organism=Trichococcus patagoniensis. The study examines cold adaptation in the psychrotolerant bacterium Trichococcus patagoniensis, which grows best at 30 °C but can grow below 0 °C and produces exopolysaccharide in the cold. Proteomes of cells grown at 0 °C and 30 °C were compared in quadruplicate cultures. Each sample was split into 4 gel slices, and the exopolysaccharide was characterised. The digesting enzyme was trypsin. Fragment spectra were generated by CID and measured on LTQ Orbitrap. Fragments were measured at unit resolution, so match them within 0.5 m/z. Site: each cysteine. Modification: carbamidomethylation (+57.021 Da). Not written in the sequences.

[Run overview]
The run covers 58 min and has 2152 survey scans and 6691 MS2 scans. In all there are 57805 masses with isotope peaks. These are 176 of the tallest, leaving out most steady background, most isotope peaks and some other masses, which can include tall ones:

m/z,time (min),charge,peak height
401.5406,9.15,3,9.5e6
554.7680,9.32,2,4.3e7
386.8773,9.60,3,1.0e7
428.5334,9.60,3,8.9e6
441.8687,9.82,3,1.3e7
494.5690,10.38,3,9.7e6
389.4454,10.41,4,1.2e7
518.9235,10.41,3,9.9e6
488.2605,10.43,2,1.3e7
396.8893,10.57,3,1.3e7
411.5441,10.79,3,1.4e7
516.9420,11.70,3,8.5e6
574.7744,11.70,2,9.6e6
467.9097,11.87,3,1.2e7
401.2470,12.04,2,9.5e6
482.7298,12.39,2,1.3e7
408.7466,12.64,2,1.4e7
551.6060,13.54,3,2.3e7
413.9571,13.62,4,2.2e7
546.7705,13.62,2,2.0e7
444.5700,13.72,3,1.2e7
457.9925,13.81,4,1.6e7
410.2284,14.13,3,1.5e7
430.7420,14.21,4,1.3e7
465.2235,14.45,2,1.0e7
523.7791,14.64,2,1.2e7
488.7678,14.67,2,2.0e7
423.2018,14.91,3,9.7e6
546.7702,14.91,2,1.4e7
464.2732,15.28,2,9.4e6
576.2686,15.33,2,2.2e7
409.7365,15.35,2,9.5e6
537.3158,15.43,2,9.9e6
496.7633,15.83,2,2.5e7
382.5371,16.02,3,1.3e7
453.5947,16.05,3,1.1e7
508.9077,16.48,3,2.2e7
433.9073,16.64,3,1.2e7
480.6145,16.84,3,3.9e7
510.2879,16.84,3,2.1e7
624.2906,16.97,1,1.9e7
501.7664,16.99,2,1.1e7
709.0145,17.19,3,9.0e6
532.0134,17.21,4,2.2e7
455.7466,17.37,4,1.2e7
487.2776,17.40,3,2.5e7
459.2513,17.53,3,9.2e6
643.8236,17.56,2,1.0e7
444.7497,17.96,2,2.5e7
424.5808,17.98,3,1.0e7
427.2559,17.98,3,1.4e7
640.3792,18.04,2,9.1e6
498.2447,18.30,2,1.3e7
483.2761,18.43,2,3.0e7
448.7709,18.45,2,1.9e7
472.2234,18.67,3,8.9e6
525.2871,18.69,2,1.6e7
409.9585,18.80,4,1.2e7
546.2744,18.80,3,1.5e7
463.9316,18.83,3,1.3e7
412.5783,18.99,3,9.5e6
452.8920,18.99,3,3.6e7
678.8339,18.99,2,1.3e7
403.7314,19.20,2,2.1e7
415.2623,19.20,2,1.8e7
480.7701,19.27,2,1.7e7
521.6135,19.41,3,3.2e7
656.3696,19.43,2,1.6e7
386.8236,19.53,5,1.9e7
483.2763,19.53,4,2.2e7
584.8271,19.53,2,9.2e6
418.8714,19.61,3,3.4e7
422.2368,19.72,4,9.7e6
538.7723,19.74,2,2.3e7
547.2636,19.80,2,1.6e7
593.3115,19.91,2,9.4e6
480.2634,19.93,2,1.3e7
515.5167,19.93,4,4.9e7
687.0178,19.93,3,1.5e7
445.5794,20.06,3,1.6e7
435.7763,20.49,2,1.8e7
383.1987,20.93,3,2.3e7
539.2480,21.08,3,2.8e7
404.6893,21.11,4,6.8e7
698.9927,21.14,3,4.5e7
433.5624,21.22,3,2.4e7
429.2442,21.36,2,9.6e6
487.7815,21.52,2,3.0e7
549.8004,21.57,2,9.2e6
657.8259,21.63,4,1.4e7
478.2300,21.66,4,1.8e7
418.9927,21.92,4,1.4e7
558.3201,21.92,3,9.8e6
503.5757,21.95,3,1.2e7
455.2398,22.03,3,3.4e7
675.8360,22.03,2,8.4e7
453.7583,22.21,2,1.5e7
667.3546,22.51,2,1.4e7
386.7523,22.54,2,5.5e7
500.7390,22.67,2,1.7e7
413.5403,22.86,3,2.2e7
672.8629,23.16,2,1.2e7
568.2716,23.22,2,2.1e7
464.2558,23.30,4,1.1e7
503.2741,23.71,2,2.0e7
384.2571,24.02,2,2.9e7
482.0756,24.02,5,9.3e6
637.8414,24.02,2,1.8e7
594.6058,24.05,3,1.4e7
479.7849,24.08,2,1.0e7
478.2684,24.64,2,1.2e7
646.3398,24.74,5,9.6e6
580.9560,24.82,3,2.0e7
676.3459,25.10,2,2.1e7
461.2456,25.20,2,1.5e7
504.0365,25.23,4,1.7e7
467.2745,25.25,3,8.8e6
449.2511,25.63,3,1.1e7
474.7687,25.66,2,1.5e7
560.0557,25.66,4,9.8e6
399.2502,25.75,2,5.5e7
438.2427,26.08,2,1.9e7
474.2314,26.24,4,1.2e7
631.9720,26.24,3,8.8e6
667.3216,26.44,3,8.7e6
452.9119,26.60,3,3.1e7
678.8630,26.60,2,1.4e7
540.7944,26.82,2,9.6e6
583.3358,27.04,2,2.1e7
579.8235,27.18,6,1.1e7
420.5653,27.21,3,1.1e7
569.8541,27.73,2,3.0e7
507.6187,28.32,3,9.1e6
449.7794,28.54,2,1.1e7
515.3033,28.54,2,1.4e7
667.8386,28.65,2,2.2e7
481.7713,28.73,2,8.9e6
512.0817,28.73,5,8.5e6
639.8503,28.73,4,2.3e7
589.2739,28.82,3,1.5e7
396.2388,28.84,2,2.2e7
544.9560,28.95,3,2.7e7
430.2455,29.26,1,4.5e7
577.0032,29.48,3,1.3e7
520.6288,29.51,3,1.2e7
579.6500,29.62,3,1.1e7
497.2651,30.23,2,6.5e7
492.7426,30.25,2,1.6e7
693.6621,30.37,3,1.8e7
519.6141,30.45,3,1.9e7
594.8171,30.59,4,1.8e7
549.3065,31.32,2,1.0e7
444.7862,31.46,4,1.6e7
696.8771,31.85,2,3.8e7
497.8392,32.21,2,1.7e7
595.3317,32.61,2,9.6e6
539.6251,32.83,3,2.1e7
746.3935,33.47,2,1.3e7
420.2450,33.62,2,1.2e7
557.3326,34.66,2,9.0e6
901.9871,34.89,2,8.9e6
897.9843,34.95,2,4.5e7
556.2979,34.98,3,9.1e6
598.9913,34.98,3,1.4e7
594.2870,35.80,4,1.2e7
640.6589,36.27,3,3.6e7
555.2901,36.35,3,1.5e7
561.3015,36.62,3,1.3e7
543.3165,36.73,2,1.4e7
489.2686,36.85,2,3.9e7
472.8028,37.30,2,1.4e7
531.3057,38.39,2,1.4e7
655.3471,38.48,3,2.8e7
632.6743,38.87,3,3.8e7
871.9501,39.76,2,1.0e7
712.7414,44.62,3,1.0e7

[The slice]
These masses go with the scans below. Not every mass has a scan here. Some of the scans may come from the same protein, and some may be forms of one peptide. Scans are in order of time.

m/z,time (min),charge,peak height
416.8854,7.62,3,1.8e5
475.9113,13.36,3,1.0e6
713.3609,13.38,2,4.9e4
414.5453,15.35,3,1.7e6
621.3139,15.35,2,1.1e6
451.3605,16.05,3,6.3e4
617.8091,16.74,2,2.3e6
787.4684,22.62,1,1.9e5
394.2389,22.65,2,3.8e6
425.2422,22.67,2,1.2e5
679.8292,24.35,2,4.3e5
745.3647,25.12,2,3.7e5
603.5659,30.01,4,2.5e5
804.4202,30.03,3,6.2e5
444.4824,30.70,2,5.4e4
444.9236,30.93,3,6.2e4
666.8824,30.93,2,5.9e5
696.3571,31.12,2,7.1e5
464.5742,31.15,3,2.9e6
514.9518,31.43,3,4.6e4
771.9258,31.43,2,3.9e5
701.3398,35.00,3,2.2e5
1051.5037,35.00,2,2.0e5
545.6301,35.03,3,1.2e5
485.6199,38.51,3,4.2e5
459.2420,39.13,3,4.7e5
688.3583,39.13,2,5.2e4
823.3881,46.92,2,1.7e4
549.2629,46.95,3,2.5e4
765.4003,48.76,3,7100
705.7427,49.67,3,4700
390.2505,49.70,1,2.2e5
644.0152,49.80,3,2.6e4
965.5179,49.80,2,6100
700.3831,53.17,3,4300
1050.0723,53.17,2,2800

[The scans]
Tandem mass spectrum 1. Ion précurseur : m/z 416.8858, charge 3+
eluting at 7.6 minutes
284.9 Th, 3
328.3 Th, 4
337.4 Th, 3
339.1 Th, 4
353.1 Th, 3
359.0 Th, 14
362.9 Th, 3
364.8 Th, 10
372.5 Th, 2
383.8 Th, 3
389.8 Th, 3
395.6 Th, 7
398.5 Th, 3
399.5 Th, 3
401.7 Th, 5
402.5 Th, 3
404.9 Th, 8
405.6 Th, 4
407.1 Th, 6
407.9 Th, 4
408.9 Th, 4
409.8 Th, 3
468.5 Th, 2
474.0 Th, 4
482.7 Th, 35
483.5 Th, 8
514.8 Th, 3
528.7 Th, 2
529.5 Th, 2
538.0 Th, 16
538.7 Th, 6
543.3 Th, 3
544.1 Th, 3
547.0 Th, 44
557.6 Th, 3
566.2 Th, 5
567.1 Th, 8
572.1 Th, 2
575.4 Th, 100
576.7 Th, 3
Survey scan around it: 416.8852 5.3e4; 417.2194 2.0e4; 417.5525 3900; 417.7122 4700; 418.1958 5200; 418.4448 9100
What each peak is: 482.7 is y8++; 547.0 is y9++; 364.8 is y9+++; 575.4 is y10++; 538.0 is b10++ or y9-H2O++
Candidate: VGQGTEM[Oxidation]KNIR 95%

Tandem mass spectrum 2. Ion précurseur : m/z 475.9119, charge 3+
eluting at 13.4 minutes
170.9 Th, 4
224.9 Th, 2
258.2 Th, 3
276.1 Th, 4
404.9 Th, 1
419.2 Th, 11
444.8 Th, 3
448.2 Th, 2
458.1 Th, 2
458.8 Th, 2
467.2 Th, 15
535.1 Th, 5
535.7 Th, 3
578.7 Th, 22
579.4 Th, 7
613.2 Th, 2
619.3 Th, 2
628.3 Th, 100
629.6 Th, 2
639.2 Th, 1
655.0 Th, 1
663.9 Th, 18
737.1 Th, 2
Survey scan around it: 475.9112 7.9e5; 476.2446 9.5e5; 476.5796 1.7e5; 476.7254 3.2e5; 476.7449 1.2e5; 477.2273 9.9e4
What each peak is: 535.1 is y10++; 578.7 is y11++; 628.3 is y12++; 419.2 is y12+++; 663.9 is y13++; 619.3 is y12-H2O++
Candidate: VAVSGQM[Oxidation]HGPEIGK 90%

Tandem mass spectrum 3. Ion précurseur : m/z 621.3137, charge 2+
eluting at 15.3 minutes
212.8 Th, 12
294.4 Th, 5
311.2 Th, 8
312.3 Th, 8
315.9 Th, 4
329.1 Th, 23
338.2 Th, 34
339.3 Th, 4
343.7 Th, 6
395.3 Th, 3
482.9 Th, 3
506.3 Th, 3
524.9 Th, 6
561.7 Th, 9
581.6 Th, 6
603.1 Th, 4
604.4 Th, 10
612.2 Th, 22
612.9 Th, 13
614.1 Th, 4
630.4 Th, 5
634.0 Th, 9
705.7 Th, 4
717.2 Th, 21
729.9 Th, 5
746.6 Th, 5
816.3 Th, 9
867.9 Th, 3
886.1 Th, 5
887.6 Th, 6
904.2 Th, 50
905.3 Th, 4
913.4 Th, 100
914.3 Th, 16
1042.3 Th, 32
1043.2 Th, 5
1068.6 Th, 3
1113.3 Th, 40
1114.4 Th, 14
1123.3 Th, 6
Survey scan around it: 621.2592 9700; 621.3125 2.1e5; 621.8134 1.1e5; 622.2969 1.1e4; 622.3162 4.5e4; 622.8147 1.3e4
What each peak is: 338.2 is y2+; 630.4 is y4+; 717.2 is y5+; 816.3 is y6+; 913.4 is y7+; 1042.3 is y8+; 1113.3 is y9+; 329.1 is b3+; 904.2 is b8+; 311.2 is b3-H2O+; 312.3 is b3-NH3+; 905.3 is b8+ isotope; 914.3 is y7+ isotope; 1043.2 is y8+ isotope; 1114.4 is y9+ isotope
Candidate: KAEPVSYEYR 99%

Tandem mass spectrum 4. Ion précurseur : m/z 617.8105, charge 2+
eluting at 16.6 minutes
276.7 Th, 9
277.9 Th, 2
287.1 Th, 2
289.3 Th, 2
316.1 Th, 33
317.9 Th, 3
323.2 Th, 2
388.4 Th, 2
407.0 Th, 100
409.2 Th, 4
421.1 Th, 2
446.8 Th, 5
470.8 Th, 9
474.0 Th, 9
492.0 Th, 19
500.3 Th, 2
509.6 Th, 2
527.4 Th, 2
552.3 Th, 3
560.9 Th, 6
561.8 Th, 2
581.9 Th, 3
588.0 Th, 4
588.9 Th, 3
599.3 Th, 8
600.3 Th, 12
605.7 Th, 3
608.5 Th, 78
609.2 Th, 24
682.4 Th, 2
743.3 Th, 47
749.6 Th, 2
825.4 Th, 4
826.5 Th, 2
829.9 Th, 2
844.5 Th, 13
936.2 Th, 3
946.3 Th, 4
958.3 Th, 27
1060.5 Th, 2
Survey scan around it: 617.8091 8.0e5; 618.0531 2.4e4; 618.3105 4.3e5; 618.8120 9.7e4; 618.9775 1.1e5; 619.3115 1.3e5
What each peak is: 388.4 is y3+; 743.3 is y6+; 844.5 is y7+; 958.3 is y8+; 276.7 is b2+; 492.0 is b4+; 946.3 is b8+; 1060.5 is b9+; 470.8 is y8-H2O++; 474.0 is b4-H2O+; 608.5 is p-H2O++
Candidate: LYNTPEEVNR 99%

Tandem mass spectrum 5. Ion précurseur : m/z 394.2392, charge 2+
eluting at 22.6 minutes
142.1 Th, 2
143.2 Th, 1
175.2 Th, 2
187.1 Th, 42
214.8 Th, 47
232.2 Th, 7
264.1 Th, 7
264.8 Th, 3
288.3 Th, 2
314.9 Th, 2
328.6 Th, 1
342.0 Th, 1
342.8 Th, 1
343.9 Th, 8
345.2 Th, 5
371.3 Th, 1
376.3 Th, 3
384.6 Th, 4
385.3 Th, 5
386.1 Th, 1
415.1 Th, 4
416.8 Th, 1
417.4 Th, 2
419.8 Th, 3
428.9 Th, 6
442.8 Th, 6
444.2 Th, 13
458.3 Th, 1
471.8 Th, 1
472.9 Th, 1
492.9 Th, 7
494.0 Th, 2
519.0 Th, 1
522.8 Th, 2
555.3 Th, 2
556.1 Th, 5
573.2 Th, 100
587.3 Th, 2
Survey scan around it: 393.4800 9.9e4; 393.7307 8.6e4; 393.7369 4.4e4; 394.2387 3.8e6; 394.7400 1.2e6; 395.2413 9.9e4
What each peak is: 232.2 is y2+; 345.2 is y3+; 444.2 is y4+; 573.2 is y5+; 214.8 is b2+; 187.1 is a2+; 415.1 is a4+; 343.9 is b3+ or y6++; 385.3 is p-H2O++
Candidate: TIEVLGR 98%

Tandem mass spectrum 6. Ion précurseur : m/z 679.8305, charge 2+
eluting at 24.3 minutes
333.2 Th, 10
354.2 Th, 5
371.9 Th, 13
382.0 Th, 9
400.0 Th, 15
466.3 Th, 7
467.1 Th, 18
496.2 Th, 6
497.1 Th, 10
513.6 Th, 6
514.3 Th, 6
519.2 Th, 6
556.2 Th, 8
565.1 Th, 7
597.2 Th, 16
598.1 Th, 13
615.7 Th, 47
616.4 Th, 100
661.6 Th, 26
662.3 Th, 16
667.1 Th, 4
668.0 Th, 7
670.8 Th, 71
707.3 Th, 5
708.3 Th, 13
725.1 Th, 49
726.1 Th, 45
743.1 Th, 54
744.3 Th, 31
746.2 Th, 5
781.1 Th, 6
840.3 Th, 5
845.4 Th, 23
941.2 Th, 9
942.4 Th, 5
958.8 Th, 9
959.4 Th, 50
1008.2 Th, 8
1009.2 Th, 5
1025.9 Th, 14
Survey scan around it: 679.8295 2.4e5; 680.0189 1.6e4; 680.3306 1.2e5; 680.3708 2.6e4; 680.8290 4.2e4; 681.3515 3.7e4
What each peak is: 333.2 is y3+; 519.2 is y4+; 616.4 is y5+; 744.3 is y6+; 845.4 is y7+; 959.4 is y8+; 565.1 is y10++; 400.0 is b5+; 514.3 is b6+; 743.1 is b8+; 840.3 is b9+; 556.2 is y10-H2O++; 382.0 is b5-H2O+; 496.2 is b6-H2O+; 497.1 is b6-NH3+; 597.2 is b7-H2O+; 1008.2 is b10-H2O+; 670.8 is p-H2O++; 1009.2 is b10-H2O+ isotope
Candidate: GGDGINTQPWGTR 99%

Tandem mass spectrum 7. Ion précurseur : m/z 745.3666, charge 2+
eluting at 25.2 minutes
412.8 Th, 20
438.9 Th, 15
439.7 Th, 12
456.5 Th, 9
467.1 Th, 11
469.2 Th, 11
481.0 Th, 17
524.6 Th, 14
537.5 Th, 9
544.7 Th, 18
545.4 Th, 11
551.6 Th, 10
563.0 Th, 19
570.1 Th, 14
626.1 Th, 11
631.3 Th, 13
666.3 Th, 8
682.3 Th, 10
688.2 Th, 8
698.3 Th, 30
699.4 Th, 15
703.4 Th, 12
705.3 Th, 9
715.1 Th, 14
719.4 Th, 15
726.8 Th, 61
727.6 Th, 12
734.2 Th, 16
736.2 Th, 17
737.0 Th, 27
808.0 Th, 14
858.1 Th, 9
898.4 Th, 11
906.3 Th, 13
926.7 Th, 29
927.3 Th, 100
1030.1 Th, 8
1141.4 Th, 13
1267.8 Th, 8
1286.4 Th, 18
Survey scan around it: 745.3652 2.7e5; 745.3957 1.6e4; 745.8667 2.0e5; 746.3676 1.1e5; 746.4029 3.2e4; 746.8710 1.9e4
What each peak is: 682.3 is y6+; 927.3 is y9+; 1141.4 is y11+; 563.0 is b5+; 1286.4 is b12+; 736.2 is p-H2O++
Candidate: GYQTIGTSSDYLGK 90%

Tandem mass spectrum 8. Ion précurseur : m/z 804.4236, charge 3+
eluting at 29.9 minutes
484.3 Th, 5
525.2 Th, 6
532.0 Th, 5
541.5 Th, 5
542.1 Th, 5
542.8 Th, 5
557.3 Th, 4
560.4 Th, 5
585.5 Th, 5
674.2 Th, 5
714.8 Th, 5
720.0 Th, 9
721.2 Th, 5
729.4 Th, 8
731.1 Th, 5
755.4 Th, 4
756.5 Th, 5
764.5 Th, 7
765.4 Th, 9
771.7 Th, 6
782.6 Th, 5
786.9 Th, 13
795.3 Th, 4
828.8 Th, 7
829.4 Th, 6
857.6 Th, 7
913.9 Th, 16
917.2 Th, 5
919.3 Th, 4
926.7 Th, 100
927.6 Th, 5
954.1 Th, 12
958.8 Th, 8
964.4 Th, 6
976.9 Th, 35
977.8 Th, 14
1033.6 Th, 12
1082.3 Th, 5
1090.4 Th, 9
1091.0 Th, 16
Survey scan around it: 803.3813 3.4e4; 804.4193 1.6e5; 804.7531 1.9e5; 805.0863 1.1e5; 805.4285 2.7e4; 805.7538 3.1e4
What each peak is: 484.3 is y4+; 585.5 is y5+; 755.4 is y7+; 926.7 is y17++; 976.9 is y18++; 1033.6 is y19++; 1091.0 is y20++; 560.4 is b5+; 729.4 is b13++; 857.6 is b16++; 913.9 is b17++
Candidate: CANLTPSQQAEKEAQGITPVIR 99%

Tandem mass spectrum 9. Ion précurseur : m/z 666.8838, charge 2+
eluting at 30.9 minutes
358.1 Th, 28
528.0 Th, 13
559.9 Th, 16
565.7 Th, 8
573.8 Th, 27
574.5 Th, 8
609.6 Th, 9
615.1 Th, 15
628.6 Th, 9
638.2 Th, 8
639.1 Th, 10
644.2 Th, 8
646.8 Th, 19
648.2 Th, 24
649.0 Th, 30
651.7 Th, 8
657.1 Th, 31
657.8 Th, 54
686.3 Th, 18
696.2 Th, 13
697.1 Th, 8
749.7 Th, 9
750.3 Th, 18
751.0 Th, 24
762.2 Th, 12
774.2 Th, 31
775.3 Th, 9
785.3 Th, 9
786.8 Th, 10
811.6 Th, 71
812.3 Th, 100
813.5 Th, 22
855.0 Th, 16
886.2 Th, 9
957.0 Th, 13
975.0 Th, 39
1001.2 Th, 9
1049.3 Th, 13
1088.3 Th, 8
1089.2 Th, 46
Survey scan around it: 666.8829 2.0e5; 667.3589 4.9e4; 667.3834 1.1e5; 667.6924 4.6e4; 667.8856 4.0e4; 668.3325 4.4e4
What each peak is: 358.1 is y3+; 528.0 is y5+; 615.1 is y6+; 686.3 is y7+; 785.3 is y8+; 886.2 is y9+; 1049.3 is y10+; 574.5 is y11++; 1089.2 is b11+; 565.7 is y11-H2O++; 657.8 is p-H2O++
Candidate: LAVYTVASGLNPK 99%

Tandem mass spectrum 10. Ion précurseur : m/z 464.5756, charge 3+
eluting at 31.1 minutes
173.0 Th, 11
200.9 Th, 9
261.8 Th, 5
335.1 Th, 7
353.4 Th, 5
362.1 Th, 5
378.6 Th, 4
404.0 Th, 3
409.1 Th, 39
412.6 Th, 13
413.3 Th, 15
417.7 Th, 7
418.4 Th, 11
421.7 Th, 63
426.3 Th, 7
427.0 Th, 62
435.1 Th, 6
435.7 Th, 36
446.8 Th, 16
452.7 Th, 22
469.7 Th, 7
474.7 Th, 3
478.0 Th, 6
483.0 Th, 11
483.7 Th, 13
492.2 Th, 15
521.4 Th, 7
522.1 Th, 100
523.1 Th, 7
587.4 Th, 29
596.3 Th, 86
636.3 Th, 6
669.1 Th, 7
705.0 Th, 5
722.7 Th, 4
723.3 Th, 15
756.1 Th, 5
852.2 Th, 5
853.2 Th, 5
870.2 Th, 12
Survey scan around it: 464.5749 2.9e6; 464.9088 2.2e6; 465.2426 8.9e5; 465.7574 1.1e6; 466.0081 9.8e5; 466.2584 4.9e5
What each peak is: 669.1 is y5+; 335.1 is y5++; 756.1 is y6+; 378.6 is y6++; 596.3 is y10++; 200.9 is b2+; 636.3 is b6+; 723.3 is b7+; 362.1 is b7++; 587.4 is y10-H2O++; 173.0 is a2+; 409.1 is y3+ or b4+; 435.7 is y7++ or b8++; 483.0 is b9-H2O++ or y8-H2O++; 492.2 is y8++ or b9++; 522.1 is y4+ or b5+; 870.2 is y7+ or b8+
Candidate: SLAHLNSFLDKM[Oxidation] 99%

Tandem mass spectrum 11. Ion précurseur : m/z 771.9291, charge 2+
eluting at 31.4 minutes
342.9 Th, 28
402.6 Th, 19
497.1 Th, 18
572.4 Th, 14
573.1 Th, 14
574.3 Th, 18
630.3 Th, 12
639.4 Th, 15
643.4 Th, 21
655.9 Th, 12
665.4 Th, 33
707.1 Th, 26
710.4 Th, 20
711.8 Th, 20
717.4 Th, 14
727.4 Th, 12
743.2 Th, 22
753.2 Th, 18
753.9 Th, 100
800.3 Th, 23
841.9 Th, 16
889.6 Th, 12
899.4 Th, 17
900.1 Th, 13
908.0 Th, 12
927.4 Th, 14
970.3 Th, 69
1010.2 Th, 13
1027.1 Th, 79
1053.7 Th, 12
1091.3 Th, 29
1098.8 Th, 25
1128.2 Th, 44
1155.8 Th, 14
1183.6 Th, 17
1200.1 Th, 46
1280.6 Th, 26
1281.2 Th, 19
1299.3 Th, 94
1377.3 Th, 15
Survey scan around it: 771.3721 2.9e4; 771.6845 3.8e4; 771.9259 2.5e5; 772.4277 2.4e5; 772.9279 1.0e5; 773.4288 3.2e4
What each peak is: 342.9 is y3+; 800.3 is y7+; 970.3 is y9+; 1027.1 is y10+; 1128.2 is y11+; 665.4 is y13++; 630.3 is b7+; 743.2 is b8+; 1299.3 is b13+; 573.1 is y5+ or b6+
Candidate: VIDSTGGLNLTEVPK 99%

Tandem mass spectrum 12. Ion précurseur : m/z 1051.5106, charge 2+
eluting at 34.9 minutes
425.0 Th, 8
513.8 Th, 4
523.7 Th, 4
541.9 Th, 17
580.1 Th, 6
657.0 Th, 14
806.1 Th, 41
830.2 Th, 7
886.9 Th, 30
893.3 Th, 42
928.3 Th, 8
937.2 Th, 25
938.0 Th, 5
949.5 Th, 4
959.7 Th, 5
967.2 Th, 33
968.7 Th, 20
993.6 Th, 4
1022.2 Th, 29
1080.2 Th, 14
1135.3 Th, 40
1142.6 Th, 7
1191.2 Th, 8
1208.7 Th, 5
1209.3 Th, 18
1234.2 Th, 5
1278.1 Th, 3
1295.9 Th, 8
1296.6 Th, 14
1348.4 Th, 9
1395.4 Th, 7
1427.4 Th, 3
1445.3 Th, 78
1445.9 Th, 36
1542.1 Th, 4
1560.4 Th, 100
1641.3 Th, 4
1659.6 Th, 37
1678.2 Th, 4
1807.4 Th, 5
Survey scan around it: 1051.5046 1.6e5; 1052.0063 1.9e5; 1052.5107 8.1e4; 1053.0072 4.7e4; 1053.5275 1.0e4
What each peak is: 580.1 is y4+; 806.1 is y6+; 893.3 is y7+; 1022.2 is y8+; 1135.3 is y9+; 1234.2 is y10+; 1348.4 is y11+; 1445.3 is y12+; 1560.4 is y13+; 1659.6 is y14+; 830.2 is y14++; 886.9 is y15++; 937.2 is y16++; 541.9 is b5+; 657.0 is b6+; 967.2 is b9+; 1080.2 is b10+; 1209.3 is b11+; 1296.6 is b12+; 968.7 is b17++; 1427.4 is y12-H2O+; 928.3 is y16-H2O++; 425.0 is b4-H2O+; 949.5 is b9-H2O+; 1191.2 is b11-H2O+
Candidate: DITIVDPNVIESPEREEM[Oxidation] 99%

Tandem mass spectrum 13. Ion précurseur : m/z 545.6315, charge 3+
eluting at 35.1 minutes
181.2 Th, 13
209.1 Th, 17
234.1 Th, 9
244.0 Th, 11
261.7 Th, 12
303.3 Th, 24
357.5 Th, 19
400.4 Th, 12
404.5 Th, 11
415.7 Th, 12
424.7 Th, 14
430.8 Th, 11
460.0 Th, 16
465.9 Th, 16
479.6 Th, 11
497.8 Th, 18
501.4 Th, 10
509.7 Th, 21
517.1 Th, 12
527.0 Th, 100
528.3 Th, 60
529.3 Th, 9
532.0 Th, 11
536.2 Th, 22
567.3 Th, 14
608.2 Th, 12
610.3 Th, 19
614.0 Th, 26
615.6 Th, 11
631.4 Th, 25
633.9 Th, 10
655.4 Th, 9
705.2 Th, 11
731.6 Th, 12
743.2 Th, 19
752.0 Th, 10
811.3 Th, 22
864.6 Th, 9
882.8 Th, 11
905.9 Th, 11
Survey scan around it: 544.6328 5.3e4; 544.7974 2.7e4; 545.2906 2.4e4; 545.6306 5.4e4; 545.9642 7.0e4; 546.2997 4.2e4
What each peak is: no assignments
Candidate: no peptide assigned

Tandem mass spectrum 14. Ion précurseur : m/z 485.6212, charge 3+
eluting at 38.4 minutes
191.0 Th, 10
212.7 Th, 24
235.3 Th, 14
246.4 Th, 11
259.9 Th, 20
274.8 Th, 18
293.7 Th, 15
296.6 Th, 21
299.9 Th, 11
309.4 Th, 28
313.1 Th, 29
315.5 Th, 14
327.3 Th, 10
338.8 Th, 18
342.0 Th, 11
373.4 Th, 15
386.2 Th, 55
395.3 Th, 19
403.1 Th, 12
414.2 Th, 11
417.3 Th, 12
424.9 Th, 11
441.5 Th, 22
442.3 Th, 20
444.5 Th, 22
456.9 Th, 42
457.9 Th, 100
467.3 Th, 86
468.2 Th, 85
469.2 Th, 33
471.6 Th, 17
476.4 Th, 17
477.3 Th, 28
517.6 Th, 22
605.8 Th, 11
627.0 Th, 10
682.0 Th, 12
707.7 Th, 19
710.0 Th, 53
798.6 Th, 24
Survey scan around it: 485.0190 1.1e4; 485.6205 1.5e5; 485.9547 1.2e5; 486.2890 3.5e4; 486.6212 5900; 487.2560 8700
What each peak is: no assignments
Candidate: no peptide assigned

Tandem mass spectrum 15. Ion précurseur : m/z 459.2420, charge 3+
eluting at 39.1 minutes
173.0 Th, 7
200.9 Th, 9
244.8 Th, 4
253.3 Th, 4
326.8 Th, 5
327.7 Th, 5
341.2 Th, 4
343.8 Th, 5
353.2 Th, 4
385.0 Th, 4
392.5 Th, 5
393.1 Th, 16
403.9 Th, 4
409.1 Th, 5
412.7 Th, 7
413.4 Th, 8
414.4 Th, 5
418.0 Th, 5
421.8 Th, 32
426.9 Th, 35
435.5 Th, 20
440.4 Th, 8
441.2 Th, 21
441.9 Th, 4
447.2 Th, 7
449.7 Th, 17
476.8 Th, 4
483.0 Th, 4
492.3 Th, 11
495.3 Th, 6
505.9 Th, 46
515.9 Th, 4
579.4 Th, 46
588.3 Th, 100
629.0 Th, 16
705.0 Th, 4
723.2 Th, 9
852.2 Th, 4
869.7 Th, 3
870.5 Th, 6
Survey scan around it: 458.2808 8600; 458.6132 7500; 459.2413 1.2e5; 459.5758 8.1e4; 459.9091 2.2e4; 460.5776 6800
Compared with scan 10, the neutral mass is about 16.00 Da lighter. Recurring here: scan 10's b2+ and b7+. Shifted by that mass, divided by the ion's charge: scan 10's y10++ to 588.3.
What each peak is: 393.1 is y3+; 505.9 is y4+; 588.3 is y10++; 200.9 is b2+; 409.1 is b4+; 723.2 is b7+; 870.5 is b8+; 435.5 is b8++; 492.3 is b9++; 579.4 is y10-H2O++; 173.0 is a2+
Candidate: SLAHLNSFLDKM 90%

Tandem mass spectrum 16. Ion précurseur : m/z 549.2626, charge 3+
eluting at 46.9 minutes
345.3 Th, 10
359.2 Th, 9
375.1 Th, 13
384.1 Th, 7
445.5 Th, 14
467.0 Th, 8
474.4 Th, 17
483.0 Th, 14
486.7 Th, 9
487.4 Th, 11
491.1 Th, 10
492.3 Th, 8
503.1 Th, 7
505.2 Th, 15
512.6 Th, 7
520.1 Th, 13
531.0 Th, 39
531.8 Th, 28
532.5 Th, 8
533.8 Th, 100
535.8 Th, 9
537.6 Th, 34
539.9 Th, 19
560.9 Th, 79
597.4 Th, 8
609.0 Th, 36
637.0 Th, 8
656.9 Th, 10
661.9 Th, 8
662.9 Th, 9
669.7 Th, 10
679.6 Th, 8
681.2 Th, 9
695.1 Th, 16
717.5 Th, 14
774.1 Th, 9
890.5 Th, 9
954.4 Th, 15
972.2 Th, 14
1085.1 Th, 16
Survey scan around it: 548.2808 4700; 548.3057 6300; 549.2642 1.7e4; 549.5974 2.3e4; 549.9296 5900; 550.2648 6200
What each peak is: 375.1 is y3+; 560.9 is y4+; 445.5 is y7++; 609.0 is b5+; 972.2 is b8+; 486.7 is b8++; 1085.1 is b9+; 533.8 is b9-H2O++
Candidate: FSNM[Oxidation]IFESLWNNK 90%

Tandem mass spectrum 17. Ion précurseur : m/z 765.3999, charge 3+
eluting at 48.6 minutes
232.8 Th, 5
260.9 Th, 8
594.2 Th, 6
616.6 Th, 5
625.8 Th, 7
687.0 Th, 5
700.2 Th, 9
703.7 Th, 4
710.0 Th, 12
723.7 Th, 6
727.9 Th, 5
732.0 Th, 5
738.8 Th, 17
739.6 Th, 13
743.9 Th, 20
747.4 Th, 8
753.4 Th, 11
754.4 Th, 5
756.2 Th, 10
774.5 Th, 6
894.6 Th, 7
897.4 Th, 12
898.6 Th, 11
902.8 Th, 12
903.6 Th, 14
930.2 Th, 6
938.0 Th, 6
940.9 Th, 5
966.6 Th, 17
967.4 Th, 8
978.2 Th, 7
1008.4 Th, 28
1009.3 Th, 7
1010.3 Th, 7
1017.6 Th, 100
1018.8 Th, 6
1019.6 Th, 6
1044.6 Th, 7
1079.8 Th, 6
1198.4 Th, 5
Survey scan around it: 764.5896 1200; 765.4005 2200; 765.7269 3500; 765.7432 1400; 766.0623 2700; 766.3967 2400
What each peak is: 897.4 is y9+; 1044.6 is y10+; 902.8 is y17++; 1017.6 is y19++; 625.8 is b11++; 727.9 is b13++; 594.2 is y5-NH3+; 1019.6 is b9-NH3+; 1008.4 is a9+ or y19-H2O++
Candidate: M[Oxidation]ITQNTALFTIFGATGDLAHR 90%

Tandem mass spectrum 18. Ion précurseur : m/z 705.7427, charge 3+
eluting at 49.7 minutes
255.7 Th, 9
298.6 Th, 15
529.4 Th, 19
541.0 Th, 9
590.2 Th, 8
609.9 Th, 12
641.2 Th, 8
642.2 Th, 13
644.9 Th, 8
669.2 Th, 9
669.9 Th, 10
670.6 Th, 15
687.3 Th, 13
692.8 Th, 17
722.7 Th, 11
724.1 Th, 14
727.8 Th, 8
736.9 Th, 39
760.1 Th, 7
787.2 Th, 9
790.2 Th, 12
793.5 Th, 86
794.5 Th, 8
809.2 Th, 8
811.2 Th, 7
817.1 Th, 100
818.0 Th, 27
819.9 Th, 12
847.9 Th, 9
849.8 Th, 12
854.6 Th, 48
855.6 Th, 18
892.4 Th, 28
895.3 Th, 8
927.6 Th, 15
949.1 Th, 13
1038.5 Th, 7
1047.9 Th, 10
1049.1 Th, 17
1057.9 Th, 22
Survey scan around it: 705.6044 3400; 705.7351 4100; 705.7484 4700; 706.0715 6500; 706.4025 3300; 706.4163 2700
What each peak is: 1057.9 is y11+; 724.1 is y14++; 669.2 is b7+; 895.3 is b9+; 793.5 is b16++; 641.2 is a7+; 529.4 is y5+ or y11++
Candidate: IGQANNALLYPGLGFGIVVAK 90%

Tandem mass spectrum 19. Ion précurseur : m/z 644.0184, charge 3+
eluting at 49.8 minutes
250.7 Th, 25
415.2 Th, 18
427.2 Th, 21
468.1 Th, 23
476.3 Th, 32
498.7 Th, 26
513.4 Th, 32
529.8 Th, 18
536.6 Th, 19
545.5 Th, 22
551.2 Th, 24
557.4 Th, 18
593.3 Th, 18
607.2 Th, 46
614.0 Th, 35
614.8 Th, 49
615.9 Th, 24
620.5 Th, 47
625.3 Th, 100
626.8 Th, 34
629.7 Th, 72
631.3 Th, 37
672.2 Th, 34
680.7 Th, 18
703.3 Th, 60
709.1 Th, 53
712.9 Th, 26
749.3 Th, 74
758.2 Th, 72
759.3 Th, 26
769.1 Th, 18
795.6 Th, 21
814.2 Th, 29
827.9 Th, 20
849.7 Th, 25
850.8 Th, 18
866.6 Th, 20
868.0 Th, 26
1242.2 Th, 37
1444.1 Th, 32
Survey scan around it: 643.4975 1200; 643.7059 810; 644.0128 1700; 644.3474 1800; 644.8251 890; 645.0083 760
What each peak is: 703.3 is y6+; 529.8 is y9++; 629.7 is y11++; 709.1 is y13++; 758.2 is y14++; 415.2 is b4+; 672.2 is b7+; 614.0 is b12++; 814.2 is b16++; 557.4 is b11++ or y5-NH3+
Candidate: ISDVVSASLQNIESLAQR 90%

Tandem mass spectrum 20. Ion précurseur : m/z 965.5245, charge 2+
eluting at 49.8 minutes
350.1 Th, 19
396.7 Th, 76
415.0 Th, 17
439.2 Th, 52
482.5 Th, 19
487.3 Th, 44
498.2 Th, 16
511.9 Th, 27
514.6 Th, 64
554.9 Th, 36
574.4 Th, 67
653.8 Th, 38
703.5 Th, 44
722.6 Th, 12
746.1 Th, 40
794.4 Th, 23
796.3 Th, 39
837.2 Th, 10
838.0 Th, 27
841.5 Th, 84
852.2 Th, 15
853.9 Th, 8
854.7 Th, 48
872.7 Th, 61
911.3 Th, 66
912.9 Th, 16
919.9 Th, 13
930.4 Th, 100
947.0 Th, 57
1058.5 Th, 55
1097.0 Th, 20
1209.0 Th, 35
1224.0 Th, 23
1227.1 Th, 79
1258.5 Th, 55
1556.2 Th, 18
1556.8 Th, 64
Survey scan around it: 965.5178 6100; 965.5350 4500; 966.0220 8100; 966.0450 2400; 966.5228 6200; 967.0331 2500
What each peak is: 487.3 is y4+; 574.4 is y5+; 703.5 is y6+; 930.4 is y8+; 1058.5 is y9+; 1258.5 is y11+; 415.0 is b4+; 1556.8 is b15+
Candidate: ISDVVSASLQNIESLAQR 99%

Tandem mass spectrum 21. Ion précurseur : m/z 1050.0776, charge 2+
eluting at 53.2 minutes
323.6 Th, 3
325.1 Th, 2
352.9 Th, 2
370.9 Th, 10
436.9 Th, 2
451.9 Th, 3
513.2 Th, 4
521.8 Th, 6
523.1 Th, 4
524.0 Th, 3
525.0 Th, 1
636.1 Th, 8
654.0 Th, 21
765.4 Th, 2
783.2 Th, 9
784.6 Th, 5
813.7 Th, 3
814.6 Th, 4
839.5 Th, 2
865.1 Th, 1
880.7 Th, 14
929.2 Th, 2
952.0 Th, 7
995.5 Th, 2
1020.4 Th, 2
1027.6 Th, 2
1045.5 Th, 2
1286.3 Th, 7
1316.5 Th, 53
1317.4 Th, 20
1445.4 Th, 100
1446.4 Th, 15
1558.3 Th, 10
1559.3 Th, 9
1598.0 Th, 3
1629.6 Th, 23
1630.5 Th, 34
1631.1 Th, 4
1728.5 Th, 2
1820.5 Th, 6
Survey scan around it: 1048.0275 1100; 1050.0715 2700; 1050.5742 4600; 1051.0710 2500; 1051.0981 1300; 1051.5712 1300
What each peak is: 1316.5 is y12+; 1445.4 is y13+; 1558.3 is y14+; 1629.6 is y15+; 370.9 is b3+; 654.0 is b6+; 783.2 is b7+; 352.9 is b3-H2O+; 451.9 is b4-H2O+; 523.1 is b5-H2O+; 636.1 is b6-H2O+; 513.2 is a5+; 1317.4 is y12+ isotope; 1446.4 is y13+ isotope; 1559.3 is y14+ isotope
Candidate: EQLVAIEPFEEAEILGAIK 90%

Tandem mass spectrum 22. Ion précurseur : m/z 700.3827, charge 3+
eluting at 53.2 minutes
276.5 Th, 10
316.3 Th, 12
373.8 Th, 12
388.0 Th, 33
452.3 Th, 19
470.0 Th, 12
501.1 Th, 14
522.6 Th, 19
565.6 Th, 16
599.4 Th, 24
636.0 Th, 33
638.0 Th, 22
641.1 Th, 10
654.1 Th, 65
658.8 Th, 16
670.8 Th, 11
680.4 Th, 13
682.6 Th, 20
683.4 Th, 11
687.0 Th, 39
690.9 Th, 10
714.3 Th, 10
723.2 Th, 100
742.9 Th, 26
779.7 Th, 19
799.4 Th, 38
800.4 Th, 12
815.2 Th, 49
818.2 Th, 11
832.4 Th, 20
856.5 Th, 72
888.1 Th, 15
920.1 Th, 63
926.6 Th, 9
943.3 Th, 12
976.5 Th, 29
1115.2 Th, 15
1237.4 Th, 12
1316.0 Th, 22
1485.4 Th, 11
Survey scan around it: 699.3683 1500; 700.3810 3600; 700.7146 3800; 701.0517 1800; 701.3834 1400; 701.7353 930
What each peak is: 388.0 is y4+; 501.1 is y5+; 943.3 is y9+; 658.8 is y12++; 723.2 is y13++; 779.7 is y14++; 815.2 is y15++; 470.0 is b4+; 654.1 is b6+; 1485.4 is b13+; 799.4 is b14++; 856.5 is b15++; 920.1 is b17++; 714.3 is y13-H2O++
Candidate: EQLVAIEPFEEAEILGAIK 90%

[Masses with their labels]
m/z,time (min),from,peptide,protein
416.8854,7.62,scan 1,VGQGTEM[Oxidation]KNIR,zwf
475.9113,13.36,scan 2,VAVSGQM[Oxidation]HGPEIGK,gltX
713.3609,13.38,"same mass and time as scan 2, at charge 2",VAVSGQM[Oxidation]HGPEIGK,gltX
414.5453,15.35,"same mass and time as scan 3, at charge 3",KAEPVSYEYR,Peptidoglycan/xylan/chitin deacetylase (PgdA/CDA1 family) (A0A2T5IL22)
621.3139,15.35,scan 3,KAEPVSYEYR,Peptidoglycan/xylan/chitin deacetylase (PgdA/CDA1 family) (A0A2T5IL22)
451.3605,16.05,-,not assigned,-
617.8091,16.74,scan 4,LYNTPEEVNR,zwf
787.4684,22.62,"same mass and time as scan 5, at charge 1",TIEVLGR,gltX
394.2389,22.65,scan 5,TIEVLGR,gltX
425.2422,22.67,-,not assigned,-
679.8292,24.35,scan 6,GGDGINTQPWGTR,N-acetylmuramoyl-L-alanine amidase (A0A2T5IQF5)
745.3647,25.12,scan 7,GYQTIGTSSDYLGK,N-acetylmuramoyl-L-alanine amidase (A0A2T5IQF5)
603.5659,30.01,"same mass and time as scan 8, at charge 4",CANLTPSQQAEKEAQGITPVIR,gltX
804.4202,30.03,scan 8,CANLTPSQQAEKEAQGITPVIR,gltX
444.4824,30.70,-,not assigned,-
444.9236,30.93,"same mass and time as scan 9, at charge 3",LAVYTVASGLNPK,Malate dehydrogenase (Oxaloacetate-decarboxylating) (A0A2T5I980)
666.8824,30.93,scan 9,LAVYTVASGLNPK,Malate dehydrogenase (Oxaloacetate-decarboxylating) (A0A2T5I980)
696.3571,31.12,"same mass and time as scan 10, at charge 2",SLAHLNSFLDKM[Oxidation],gltX
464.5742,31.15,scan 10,SLAHLNSFLDKM[Oxidation],gltX
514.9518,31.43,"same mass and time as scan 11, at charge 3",VIDSTGGLNLTEVPK,Dihydrolipoyl dehydrogenase (A0A2T5IRC5)
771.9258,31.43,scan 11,VIDSTGGLNLTEVPK,Dihydrolipoyl dehydrogenase (A0A2T5IRC5)
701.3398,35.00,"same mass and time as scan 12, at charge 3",DITIVDPNVIESPEREEM[Oxidation],Peptidoglycan/xylan/chitin deacetylase (PgdA/CDA1 family) (A0A2T5IL22)
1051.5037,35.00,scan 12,DITIVDPNVIESPEREEM[Oxidation],Peptidoglycan/xylan/chitin deacetylase (PgdA/CDA1 family) (A0A2T5IL22)
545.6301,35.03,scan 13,not assigned,-
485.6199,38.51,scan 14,not assigned,-
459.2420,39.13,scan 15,SLAHLNSFLDKM,gltX
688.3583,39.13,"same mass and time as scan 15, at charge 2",SLAHLNSFLDKM,gltX
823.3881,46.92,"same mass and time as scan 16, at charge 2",FSNM[Oxidation]IFESLWNNK,zwf
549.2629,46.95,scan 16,FSNM[Oxidation]IFESLWNNK,zwf
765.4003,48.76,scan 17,M[Oxidation]ITQNTALFTIFGATGDLAHR,zwf
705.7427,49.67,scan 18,IGQANNALLYPGLGFGIVVAK,Malate dehydrogenase (Oxaloacetate-decarboxylating) (A0A2T5I980)
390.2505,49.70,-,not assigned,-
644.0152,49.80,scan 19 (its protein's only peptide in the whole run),ISDVVSASLQNIESLAQR,Replicative DNA helicase (A0A2T5IIJ9) (rests on one peptide)
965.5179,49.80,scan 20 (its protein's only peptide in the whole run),ISDVVSASLQNIESLAQR,Replicative DNA helicase (A0A2T5IIJ9) (rests on one peptide)
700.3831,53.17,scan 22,EQLVAIEPFEEAEILGAIK,gltX
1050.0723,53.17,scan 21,EQLVAIEPFEEAEILGAIK,gltX

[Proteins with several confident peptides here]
- Scans 1, 4, 16 and 17: 4 peptides of Glucose-6-phosphate 1-dehydrogenase (zwf, A0A2T5ILC9). These scans cover residues 1-21, 194-206, 275-284 and 394-404 of its 506 residues.
- Scans 2, 5, 8, 10, 15, 21 and 22: 5 peptides of Glutamate--tRNA ligase (gltX, A0A2T5IJI4). These scans cover residues 135-156, 418-436, 455-475 and 478-489 of its 489 residues.
- Scans 3 and 12: 2 peptides of Peptidoglycan/xylan/chitin deacetylase (PgdA/CDA1 family) (C8U37_10888, A0A2T5IL22). These scans cover residues 236-245 and 442-459 of its 459 residues.
- Scans 6 and 7: 2 peptides of N-acetylmuramoyl-L-alanine amidase (C8U37_102149, A0A2T5IQF5). These scans cover residues 399-425 of its 821 residues.
- Scans 9 and 18: 2 peptides of Malate dehydrogenase (Oxaloacetate-decarboxylating) (C8U37_1296, A0A2T5I980). These scans cover residues 169-181 and 446-466 of its 543 residues.